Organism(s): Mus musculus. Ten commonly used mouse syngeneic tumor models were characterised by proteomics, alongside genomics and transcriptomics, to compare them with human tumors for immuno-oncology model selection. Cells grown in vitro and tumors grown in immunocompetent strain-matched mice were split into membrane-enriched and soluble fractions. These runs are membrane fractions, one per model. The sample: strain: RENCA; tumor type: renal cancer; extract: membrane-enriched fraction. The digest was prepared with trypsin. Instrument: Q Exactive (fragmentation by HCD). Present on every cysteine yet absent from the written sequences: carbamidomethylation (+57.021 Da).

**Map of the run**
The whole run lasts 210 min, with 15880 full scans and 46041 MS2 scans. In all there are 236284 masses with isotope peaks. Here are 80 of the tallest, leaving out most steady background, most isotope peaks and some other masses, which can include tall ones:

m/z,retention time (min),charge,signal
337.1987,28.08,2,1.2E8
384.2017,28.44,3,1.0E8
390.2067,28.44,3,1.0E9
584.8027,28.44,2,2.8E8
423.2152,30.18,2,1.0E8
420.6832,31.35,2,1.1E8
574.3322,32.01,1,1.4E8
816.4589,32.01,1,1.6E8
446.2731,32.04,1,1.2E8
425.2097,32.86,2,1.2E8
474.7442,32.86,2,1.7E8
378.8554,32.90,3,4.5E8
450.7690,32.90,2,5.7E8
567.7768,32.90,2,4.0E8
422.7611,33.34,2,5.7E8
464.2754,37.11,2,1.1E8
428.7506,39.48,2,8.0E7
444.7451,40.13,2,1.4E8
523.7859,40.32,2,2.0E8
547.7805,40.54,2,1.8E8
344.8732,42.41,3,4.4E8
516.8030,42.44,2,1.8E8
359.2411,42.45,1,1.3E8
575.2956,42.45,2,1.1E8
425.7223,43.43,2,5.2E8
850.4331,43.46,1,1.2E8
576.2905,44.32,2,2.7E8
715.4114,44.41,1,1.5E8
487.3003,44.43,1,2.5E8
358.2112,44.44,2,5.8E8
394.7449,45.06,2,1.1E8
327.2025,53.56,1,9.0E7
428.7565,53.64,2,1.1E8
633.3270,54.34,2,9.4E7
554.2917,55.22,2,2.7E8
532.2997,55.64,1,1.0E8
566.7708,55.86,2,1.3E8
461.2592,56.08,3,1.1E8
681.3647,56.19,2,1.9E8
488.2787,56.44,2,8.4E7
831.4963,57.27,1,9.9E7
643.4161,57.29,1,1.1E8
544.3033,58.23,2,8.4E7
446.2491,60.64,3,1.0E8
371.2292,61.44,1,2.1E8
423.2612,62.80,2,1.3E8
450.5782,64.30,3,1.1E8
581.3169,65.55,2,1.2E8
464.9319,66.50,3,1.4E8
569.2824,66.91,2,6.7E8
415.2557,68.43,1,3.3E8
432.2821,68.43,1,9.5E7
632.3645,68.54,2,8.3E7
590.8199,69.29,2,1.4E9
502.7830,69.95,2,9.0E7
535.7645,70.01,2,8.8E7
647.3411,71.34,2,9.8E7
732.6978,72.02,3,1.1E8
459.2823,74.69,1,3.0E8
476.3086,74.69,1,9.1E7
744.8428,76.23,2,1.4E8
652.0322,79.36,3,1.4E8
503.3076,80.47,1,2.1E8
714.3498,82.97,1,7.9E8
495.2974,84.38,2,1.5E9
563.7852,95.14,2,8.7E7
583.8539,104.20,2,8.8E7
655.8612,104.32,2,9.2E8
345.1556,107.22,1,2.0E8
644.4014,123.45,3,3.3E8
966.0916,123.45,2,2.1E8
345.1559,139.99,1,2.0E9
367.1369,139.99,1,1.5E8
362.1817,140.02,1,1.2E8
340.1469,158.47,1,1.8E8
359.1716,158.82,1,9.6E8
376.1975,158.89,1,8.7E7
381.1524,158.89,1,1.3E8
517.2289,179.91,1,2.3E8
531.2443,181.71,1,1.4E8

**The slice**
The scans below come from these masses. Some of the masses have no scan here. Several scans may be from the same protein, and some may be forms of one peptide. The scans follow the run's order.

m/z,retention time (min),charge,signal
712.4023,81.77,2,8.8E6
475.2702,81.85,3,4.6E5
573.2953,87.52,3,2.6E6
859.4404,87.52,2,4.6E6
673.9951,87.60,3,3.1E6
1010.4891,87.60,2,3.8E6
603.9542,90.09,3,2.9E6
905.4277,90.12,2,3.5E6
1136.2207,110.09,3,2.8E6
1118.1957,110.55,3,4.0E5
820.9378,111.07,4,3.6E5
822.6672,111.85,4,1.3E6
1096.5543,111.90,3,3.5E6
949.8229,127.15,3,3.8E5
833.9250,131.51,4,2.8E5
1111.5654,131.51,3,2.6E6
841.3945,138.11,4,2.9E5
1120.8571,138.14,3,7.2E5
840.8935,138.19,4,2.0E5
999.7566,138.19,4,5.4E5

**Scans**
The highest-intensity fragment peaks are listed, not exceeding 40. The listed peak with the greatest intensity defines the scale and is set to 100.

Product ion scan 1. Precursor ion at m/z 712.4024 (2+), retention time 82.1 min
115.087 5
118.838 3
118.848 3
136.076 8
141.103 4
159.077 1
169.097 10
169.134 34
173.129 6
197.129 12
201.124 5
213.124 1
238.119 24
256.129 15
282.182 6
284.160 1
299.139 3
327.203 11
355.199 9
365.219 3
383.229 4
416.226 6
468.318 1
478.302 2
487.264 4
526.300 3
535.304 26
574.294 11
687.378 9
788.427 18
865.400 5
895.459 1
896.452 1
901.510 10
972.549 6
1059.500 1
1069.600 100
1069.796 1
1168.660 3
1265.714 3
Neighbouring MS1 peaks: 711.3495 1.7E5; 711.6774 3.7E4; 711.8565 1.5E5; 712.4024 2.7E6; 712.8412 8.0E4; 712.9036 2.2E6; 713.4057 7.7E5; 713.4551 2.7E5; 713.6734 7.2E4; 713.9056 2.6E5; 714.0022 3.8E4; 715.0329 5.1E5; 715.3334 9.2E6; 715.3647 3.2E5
Peptide call: ASPVPALTLSAGPSR
Est. probability: 99%
What each peak is: internal PA-CO at 141.10 | b2 at 159.08 | internal PA at 169.10 | internal PV-CO at 169.13 | internal LS-CO at 173.13 | internal PV at 197.13 | internal LS at 201.12 | b3-H2O at 238.12 | b3 at 256.13 | internal PAL at 282.18 | internal SPV at 284.16 | a4 at 327.20 | b4 at 355.20 | internal PVPA at 365.22 | internal PALT at 383.23 | y4 at 416.23 | internal PVPAL at 478.30 | y5 at 487.26 | y11-H2O++ at 526.30 | y11++ at 535.30 | y6 at 574.29 | y7 at 687.38 | y8 at 788.43 | y9 at 901.51 | y10 at 972.55 | y11 at 1069.60 | y12 at 1168.66 | y13 at 1265.71

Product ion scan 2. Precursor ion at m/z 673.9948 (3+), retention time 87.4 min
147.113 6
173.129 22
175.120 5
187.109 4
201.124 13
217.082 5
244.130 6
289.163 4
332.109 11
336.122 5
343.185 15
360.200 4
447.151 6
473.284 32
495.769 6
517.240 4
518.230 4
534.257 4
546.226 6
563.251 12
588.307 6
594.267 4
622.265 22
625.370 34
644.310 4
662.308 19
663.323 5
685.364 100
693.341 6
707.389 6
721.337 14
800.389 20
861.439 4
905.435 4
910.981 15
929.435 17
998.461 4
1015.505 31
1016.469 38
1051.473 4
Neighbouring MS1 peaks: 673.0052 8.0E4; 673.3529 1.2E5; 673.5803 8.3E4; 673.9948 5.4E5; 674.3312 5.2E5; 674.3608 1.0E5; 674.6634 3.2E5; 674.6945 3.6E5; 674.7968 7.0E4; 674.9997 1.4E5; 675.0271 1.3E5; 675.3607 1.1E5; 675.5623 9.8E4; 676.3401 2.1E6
Peptide call: QDYGVVVSGVSEDPDLANR
Est. probability: 99%
What each peak is: y1 at 175.12 | internal VS at 187.11 | internal SE at 217.08 | internal VSG at 244.13 | y2 at 289.16 | internal SED at 332.11 | internal DYG at 336.12 | y6++ at 343.19 | y3 at 360.20 | b4-NH3 at 447.15 | y4 at 473.28 | b5-NH3 at 546.23 | b5 at 563.25 | y5 at 588.31 | b6-H2O at 644.31 | b6 at 662.31 | y6 at 685.36 | y7 at 800.39 | b9 at 905.44 | y8 at 929.44 | y9-H2O at 998.46 | y9 at 1016.47

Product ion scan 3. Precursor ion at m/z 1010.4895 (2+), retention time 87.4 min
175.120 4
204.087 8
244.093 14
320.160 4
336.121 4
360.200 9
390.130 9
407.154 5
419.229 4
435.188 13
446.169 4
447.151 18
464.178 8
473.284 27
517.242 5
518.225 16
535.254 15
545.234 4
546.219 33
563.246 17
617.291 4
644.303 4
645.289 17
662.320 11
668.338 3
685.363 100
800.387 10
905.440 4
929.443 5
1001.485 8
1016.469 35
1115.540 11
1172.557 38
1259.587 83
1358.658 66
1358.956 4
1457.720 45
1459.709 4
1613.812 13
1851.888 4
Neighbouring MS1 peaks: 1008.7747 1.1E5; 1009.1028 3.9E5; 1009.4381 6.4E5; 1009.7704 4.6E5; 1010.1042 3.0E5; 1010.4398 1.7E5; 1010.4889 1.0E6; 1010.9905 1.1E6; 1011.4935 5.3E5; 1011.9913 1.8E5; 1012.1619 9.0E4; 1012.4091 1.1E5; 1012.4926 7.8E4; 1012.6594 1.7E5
Same neutral mass as scan 2, in a different charge state and at about the same time. The peaks in common include scan 2's b9, y1, y3, y4, y6, y7, y8 and y9.
Peptide call: QDYGVVVSGVSEDPDLANR
Est. probability: 99%
What each peak is: y1 at 175.12 | b2 at 244.09 | internal YGV at 320.16 | internal DYG at 336.12 | y3 at 360.20 | b3-NH3 at 390.13 | b3 at 407.15 | internal YGVV at 419.23 | internal DYGV at 435.19 | b4-H2O at 446.17 | b4-NH3 at 447.15 | b4 at 464.18 | y4 at 473.28 | a5 at 535.25 | b5-H2O at 545.23 | b5-NH3 at 546.22 | b5 at 563.25 | b6-H2O at 644.30 | b6-NH3 at 645.29 | b6 at 662.32 | y6-NH3 at 668.34 | y6 at 685.36 | y7 at 800.39 | b9 at 905.44 | y8 at 929.44 | prec-H2O++ at 1001.49 | y9 at 1016.47 | y10 at 1115.54 | y11 at 1172.56 | y12 at 1259.59 | y13 at 1358.66 | y14 at 1457.72 | y16 at 1613.81

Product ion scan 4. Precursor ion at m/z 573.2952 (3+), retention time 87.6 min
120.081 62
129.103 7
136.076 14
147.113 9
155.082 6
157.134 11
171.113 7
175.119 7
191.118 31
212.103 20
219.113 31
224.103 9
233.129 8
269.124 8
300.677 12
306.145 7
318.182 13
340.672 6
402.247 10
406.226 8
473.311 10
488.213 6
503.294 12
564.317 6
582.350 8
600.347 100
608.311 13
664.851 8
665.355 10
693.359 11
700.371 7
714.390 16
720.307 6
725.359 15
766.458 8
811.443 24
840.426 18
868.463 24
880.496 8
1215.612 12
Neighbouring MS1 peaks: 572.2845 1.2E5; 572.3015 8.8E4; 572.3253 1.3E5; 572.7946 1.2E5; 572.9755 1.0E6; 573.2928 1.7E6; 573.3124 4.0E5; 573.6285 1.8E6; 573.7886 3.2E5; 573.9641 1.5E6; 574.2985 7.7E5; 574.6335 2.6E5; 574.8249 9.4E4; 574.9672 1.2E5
Peptide call: NGPYSFALGPNPTVQR
Est. probability: 98%
What each peak is: Imm-F at 120.08 | Imm-Y at 136.08 | internal GP at 155.08 | internal LG at 171.11 | y1 at 175.12 | internal FA-CO at 191.12 | internal PN at 212.10 | internal FA at 219.11 | b3 at 269.12 | y5++ at 300.68 | internal SFA at 306.15 | y3 at 402.25 | y7++ at 406.23 | y4 at 503.29 | y5 at 600.35 | y6 at 714.39 | y7 at 811.44 | y8 at 868.46

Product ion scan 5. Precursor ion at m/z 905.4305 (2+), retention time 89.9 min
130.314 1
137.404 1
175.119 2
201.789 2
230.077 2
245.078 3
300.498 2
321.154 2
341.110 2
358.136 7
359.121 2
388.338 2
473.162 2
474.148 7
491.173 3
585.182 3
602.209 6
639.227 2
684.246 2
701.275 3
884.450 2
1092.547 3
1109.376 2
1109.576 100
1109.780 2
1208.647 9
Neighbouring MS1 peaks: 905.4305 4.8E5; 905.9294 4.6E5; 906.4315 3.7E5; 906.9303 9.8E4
Peptide call: DENDQVPQFSQAIYR
Est. probability: 99%
What each peak is: y1 at 175.12 | internal ND at 230.08 | b2 at 245.08 | y2-NH3 at 321.15 | b3-H2O at 341.11 | internal NDQ at 358.14 | b3 at 359.12 | b4 at 474.15 | b5-NH3 at 585.18 | b5 at 602.21 | b6-NH3 at 684.25 | b6 at 701.28 | y9-NH3 at 1092.55 | y9 at 1109.58 | y10 at 1208.65

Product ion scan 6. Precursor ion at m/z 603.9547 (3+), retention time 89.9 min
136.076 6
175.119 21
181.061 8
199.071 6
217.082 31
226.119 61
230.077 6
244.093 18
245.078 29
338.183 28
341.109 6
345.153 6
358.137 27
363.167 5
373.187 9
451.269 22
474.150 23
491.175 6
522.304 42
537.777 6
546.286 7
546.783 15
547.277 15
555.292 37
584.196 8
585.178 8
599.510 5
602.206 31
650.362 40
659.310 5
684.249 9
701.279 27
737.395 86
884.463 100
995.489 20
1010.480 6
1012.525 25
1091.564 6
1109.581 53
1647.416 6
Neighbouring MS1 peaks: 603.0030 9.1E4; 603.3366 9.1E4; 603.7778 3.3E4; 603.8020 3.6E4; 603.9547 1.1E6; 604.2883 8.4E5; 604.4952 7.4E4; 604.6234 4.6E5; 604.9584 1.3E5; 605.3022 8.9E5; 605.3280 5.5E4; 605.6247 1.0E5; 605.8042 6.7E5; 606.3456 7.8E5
The same neutral mass as scan 5, at another charge and at about the same time. The peaks in common include that scan's b2, b4, b5, b6, y1 and y9.
Peptide call: DENDQVPQFSQAIYR
Est. probability: 99%
What each peak is: Imm-Y at 136.08 | y1 at 175.12 | a2 at 217.08 | internal PQ at 226.12 | internal ND at 230.08 | internal EN at 244.09 | b2 at 245.08 | y2 at 338.18 | b3-H2O at 341.11 | internal NDQ at 358.14 | internal QFS at 363.17 | internal PQF at 373.19 | y3 at 451.27 | b4 at 474.15 | y4 at 522.30 | y9-H2O++ at 546.29 | y9-NH3++ at 546.78 | y9++ at 555.29 | b5-H2O at 584.20 | b5-NH3 at 585.18 | b5 at 602.21 | y5 at 650.36 | b6-NH3 at 684.25 | b6 at 701.28 | y6 at 737.40 | y7 at 884.46 | y8-NH3 at 995.49 | y8 at 1012.53 | y9-H2O at 1091.56 | y9 at 1109.58

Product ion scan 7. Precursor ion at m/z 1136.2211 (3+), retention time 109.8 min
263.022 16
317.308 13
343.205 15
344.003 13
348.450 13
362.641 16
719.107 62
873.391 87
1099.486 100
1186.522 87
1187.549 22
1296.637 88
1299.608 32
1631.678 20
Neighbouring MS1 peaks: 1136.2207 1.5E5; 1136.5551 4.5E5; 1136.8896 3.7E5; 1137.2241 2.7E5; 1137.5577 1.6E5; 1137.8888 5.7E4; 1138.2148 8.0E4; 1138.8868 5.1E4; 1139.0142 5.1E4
Peptide call: LSAEDLDAPGSPNSHIVYQLLSPEPEEGAENK
Est. probability: 60%
What each peak is: y8 at 873.39 | y10 at 1099.49 | y11 at 1186.52 | y24++ at 1296.64 | y12 at 1299.61

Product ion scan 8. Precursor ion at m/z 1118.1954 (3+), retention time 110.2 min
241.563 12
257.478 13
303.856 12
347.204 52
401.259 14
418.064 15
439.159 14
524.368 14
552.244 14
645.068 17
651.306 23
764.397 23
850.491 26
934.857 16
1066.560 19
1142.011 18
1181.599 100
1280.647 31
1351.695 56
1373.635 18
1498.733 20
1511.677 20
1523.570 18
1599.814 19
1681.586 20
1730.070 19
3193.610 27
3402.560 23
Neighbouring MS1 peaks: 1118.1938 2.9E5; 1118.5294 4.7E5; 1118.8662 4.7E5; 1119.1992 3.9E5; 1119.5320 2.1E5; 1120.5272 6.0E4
Peptide call: DEGHIVLSGDSNTADQNTFAVDTDSGFLVATR
Est. probability: 90%
What each peak is: y3 at 347.20 | b4 at 439.16 | b5 at 552.24 | b6 at 651.31 | b7 at 764.40 | y8 at 850.49 | y10 at 1066.56 | y11 at 1181.60 | y12 at 1280.65 | y13 at 1351.70 | y14 at 1498.73 | b15 at 1511.68 | y15 at 1599.81

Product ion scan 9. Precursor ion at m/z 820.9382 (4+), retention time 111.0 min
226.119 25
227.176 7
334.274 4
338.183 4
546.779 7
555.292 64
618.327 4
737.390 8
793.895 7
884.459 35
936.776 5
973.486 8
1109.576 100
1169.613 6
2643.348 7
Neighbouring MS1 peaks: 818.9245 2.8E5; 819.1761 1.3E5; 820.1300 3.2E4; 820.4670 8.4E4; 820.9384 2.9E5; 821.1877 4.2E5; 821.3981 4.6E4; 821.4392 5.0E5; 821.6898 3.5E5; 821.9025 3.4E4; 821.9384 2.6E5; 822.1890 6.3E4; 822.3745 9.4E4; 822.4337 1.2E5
Compared with scan 6, this peptide measures about 1470.88 Da heavier. The peaks in common include that scan's y2, y6, y7, y9 and y9++.
Peptide call: ILWGPQLVTVHVKDENDQVPQFSQAIYR
Est. probability: 60%
What each peak is: internal PQ at 226.12 | b2 at 227.18 | y2 at 338.18 | y9-NH3++ at 546.78 | y9++ at 555.29 | y6 at 737.39 | y7 at 884.46 | y9 at 1109.58

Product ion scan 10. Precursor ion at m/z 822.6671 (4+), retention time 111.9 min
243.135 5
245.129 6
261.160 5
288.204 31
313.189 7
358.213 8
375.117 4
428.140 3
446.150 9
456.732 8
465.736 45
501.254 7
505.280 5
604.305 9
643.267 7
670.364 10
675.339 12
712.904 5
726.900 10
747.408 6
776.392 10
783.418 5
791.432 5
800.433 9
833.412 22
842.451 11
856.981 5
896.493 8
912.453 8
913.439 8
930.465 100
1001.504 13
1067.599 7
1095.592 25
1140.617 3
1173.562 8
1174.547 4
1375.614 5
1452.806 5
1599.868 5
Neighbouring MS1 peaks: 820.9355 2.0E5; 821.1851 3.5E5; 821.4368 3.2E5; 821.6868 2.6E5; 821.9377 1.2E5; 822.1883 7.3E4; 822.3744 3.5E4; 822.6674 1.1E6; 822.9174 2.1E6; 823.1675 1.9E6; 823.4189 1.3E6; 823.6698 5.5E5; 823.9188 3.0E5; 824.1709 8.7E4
Peptide call: AQLSQGTRPGVPFLFLEASDGDAPGTANSDLR
Est. probability: 99%
What each peak is: internal LE at 243.14 | internal PF at 245.13 | internal FL at 261.16 | y2 at 288.20 | b3 at 313.19 | internal PFL at 358.21 | internal SDGD at 375.12 | y9-H2O++ at 456.73 | y9++ at 465.74 | y10++ at 501.25 | internal PFLF at 505.28 | y5 at 604.31 | b13++ at 670.36 | y6 at 675.34 | b14++ at 726.90 | internal PFLFLE at 747.41 | y7 at 776.39 | b15-H2O++ at 791.43 | b15++ at 800.43 | y8 at 833.41 | b8 at 842.45 | b16++ at 856.98 | y9-H2O at 912.45 | y9-NH3 at 913.44 | y9 at 930.47 | y10 at 1001.50 | a11 at 1067.60 | b11 at 1095.59 | y12 at 1173.56 | y14 at 1375.61 | b14 at 1452.81 | b15 at 1599.87

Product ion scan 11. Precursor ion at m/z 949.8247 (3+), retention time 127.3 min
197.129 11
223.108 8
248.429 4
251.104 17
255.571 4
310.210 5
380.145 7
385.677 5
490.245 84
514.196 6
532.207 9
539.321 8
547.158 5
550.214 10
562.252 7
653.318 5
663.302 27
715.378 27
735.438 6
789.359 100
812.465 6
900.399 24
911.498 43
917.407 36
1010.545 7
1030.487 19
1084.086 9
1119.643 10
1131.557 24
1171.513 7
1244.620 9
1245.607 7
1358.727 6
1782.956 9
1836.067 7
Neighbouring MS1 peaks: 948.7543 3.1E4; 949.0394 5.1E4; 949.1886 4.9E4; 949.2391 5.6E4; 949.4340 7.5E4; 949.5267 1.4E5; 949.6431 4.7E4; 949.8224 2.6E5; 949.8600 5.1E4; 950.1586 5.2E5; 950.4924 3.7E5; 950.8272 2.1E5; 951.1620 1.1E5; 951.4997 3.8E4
Peptide call: SYETSIPVSTPAGSLLLTIQPSDPMSR
Est. probability: 90%
What each peak is: internal PV at 197.13 | a2 at 223.11 | b2 at 251.10 | b3 at 380.15 | y4 at 490.25 | internal PAGSLL at 539.32 | b5-H2O at 550.21 | b6-H2O at 663.30 | y7 at 789.36 | y8-NH3 at 900.40 | y8 at 917.41 | y9 at 1030.49 | y21++ at 1084.09 | y10 at 1131.56 | y11 at 1244.62 | y17 at 1782.96

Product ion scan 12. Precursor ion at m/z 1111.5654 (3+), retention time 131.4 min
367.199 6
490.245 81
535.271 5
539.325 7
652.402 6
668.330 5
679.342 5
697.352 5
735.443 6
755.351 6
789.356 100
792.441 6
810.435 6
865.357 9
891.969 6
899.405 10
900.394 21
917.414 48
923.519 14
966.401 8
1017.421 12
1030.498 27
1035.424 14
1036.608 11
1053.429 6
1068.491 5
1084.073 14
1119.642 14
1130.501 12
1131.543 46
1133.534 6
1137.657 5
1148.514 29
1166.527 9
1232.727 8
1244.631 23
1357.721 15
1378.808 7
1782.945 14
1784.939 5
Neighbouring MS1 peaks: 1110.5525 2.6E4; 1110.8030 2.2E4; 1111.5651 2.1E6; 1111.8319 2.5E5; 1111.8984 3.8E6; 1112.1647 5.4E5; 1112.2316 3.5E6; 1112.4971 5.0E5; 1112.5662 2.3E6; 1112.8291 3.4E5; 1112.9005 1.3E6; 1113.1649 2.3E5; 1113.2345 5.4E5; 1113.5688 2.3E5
Compared with scan 11, this peptide measures about 485.22 Da heavier. Shared peaks include that scan's y4, y7, y8, y9, y10, y11, y17 and y21++. Moved by the same mass: scan 11's b3 to 865.36 (b7 here).
Peptide call: LDQESYETSIPVSTPAGSLLLTIQPSDPMSR
Est. probability: 90%
What each peak is: y4 at 490.25 | y7 at 789.36 | b7 at 865.36 | y17++ at 891.97 | y8-H2O at 899.41 | y8-NH3 at 900.39 | y8 at 917.41 | b8 at 966.40 | y9 at 1030.50 | b9-H2O at 1035.42 | b9 at 1053.43 | y21++ at 1084.07 | y10 at 1131.54 | b10-H2O at 1148.51 | b10 at 1166.53 | y11 at 1244.63 | y12 at 1357.72 | y17 at 1782.95

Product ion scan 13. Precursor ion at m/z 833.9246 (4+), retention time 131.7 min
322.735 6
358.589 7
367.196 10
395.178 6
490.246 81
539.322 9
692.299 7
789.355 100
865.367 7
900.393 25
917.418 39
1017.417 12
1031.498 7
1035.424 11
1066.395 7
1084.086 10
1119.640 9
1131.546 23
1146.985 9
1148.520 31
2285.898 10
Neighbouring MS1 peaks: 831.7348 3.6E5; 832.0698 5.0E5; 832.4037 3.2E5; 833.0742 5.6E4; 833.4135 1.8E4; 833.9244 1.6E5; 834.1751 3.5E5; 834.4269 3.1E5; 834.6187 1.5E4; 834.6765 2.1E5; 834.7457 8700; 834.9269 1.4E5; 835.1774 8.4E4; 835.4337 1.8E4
Same neutral mass as scan 12, at another charge and at about the same time. Recurring here: that scan's b7, y4, y7, y8, y10 and y21++.
Peptide call: LDQESYETSIPVSTPAGSLLLTIQPSDPMSR
Est. probability: 60%
What each peak is: y7++ at 395.18 | y4 at 490.25 | internal PAGSLL at 539.32 | y6 at 692.30 | y7 at 789.36 | b7 at 865.37 | y8-NH3 at 900.39 | y8 at 917.42 | b9-H2O at 1035.42 | y21++ at 1084.09 | y10 at 1131.55 | b10-H2O at 1148.52

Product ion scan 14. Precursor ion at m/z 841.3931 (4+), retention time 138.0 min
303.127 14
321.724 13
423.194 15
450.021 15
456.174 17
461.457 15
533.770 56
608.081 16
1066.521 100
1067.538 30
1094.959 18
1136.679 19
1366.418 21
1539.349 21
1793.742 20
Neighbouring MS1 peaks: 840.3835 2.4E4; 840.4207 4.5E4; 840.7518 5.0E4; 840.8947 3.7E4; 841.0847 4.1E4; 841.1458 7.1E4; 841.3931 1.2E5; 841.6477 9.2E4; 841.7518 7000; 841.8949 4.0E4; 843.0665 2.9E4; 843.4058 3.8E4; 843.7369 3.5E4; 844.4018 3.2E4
Peptide call: LMDFAIEEGDPEGIFDLSWEPDSDHVQLR as its M+2 isotope
Est. probability: 60%
What each peak is: y9++ at 533.77 | y9 at 1066.52

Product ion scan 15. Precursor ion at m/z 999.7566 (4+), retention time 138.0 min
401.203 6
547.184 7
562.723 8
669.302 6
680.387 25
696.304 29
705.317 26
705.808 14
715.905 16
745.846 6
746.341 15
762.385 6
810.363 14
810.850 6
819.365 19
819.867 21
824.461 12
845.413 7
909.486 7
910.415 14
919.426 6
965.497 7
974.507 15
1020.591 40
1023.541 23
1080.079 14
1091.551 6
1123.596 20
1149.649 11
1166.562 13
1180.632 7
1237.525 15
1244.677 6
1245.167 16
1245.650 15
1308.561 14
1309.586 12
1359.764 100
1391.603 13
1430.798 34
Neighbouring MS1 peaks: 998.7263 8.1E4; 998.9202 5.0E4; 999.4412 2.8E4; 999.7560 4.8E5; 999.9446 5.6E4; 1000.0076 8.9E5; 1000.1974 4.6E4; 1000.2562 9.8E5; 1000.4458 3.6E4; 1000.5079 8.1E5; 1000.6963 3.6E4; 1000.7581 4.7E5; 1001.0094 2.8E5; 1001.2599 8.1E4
Peptide call: DMGDQPSGHQAIATVEISIVENSWAPLEPVHLAENLK
Est. probability: 90%
What each peak is: internal ATVE at 401.20 | b5 at 547.18 | b11++ at 562.72 | y12++ at 680.39 | b14-H2O++ at 696.30 | b14++ at 705.32 | y13++ at 715.91 | b15-H2O++ at 745.85 | b15-NH3++ at 746.34 | b16-H2O++ at 810.36 | b16-NH3++ at 810.85 | b16++ at 819.37 | b16++ M+1 at 819.87 | y7 at 824.46 | y16++ at 909.49 | b18-H2O++ at 910.42 | b18++ at 919.43 | y17-NH3++ at 965.50 | y9 at 1020.59 | y18++ at 1023.54 | y19++ at 1080.08 | y20++ at 1123.60 | b12 at 1237.53 | y22++ at 1244.68 | b13 at 1308.56 | y12 at 1359.76 | b14-H2O at 1391.60 | y13 at 1430.80

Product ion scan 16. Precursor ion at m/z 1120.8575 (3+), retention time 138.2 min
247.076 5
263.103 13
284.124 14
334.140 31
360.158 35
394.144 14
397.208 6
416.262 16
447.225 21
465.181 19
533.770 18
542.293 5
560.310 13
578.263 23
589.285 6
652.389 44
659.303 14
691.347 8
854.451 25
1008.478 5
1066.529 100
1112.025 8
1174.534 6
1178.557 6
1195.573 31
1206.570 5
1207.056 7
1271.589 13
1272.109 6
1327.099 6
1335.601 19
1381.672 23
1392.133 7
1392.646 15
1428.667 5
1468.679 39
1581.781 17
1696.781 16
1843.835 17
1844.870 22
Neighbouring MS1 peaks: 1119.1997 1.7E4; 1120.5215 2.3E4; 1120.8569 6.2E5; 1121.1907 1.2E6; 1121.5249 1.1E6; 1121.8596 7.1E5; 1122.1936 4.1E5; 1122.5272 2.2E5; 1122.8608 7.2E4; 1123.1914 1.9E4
Peptide call: LMDFAIEEGDPEGIFDLSWEPDSDHVQLR
Est. probability: 99%
What each peak is: internal MD at 247.08 | internal DF at 263.10 | internal PEG at 284.12 | internal DFA at 334.14 | b3 at 360.16 | internal MDF at 394.14 | internal PEGI at 397.21 | y3 at 416.26 | internal DFAI at 447.23 | internal MDFA at 465.18 | y9++ at 533.77 | b5 at 578.26 | y10-H2O++ at 589.29 | y5 at 652.39 | internal PEGIFD at 659.30 | b6 at 691.35 | y7 at 854.45 | y9 at 1066.53 | y19-NH3++ at 1112.03 | y10-NH3 at 1178.56 | y10 at 1195.57 | y21++ at 1206.57 | y23-NH3++ at 1327.10 | y23++ at 1335.60 | y24++ at 1392.13 | y24++ M+1 at 1392.65 | y12 at 1468.68 | y13 at 1581.78 | y14 at 1696.78

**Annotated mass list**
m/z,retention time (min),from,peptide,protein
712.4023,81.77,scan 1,ASPVPALTLSAGPSR,Cdh16
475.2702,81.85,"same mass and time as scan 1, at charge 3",ASPVPALTLSAGPSR,Cdh16
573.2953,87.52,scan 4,NGPYSFALGPNPTVQR,Cdh16
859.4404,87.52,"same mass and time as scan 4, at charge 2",NGPYSFALGPNPTVQR,Cdh16
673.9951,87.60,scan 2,QDYGVVVSGVSEDPDLANR,Cdh16
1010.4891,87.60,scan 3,QDYGVVVSGVSEDPDLANR,Cdh16
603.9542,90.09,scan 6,DENDQVPQFSQAIYR,Cdh16
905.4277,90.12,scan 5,DENDQVPQFSQAIYR,Cdh16
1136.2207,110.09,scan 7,LSAEDLDAPGSPNSHIVYQLLSPEPEEGAENK (uncertain),"Cdh16, if the peptide is right"
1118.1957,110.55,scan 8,DEGHIVLSGDSNTADQNTFAVDTDSGFLVATR,Cdh16
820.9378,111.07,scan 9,ILWGPQLVTVHVKDENDQVPQFSQAIYR (uncertain),"Cdh16, if the peptide is right"
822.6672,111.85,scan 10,AQLSQGTRPGVPFLFLEASDGDAPGTANSDLR,Cdh16
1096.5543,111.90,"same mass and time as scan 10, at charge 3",AQLSQGTRPGVPFLFLEASDGDAPGTANSDLR,Cdh16
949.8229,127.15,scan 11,SYETSIPVSTPAGSLLLTIQPSDPMSR,Cdh16
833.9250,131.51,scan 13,LDQESYETSIPVSTPAGSLLLTIQPSDPMSR (uncertain),"Cdh16, if the peptide is right"
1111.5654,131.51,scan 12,LDQESYETSIPVSTPAGSLLLTIQPSDPMSR,Cdh16
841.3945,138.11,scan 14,LMDFAIEEGDPEGIFDLSWEPDSDHVQLR as its M+2 isotope (uncertain),"Cdh16, if the peptide is right"
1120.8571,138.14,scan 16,LMDFAIEEGDPEGIFDLSWEPDSDHVQLR,Cdh16
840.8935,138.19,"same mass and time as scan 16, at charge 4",LMDFAIEEGDPEGIFDLSWEPDSDHVQLR,Cdh16
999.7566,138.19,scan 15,DMGDQPSGHQAIATVEISIVENSWAPLEPVHLAENLK,Cdh16

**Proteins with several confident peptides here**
- Scans 1, 2, 3, 4, 5, 6, 8, 10, 11, 12, 15 and 16: 10 peptides of Cadherin-16 (Cdh16, O88338). These scans cover residues 53-84, 120-166, 217-253, 487-515, 566-596, 661-675 and 682-716 of its 830 residues. Scans 7, 9, 13 and 14 may belong here too.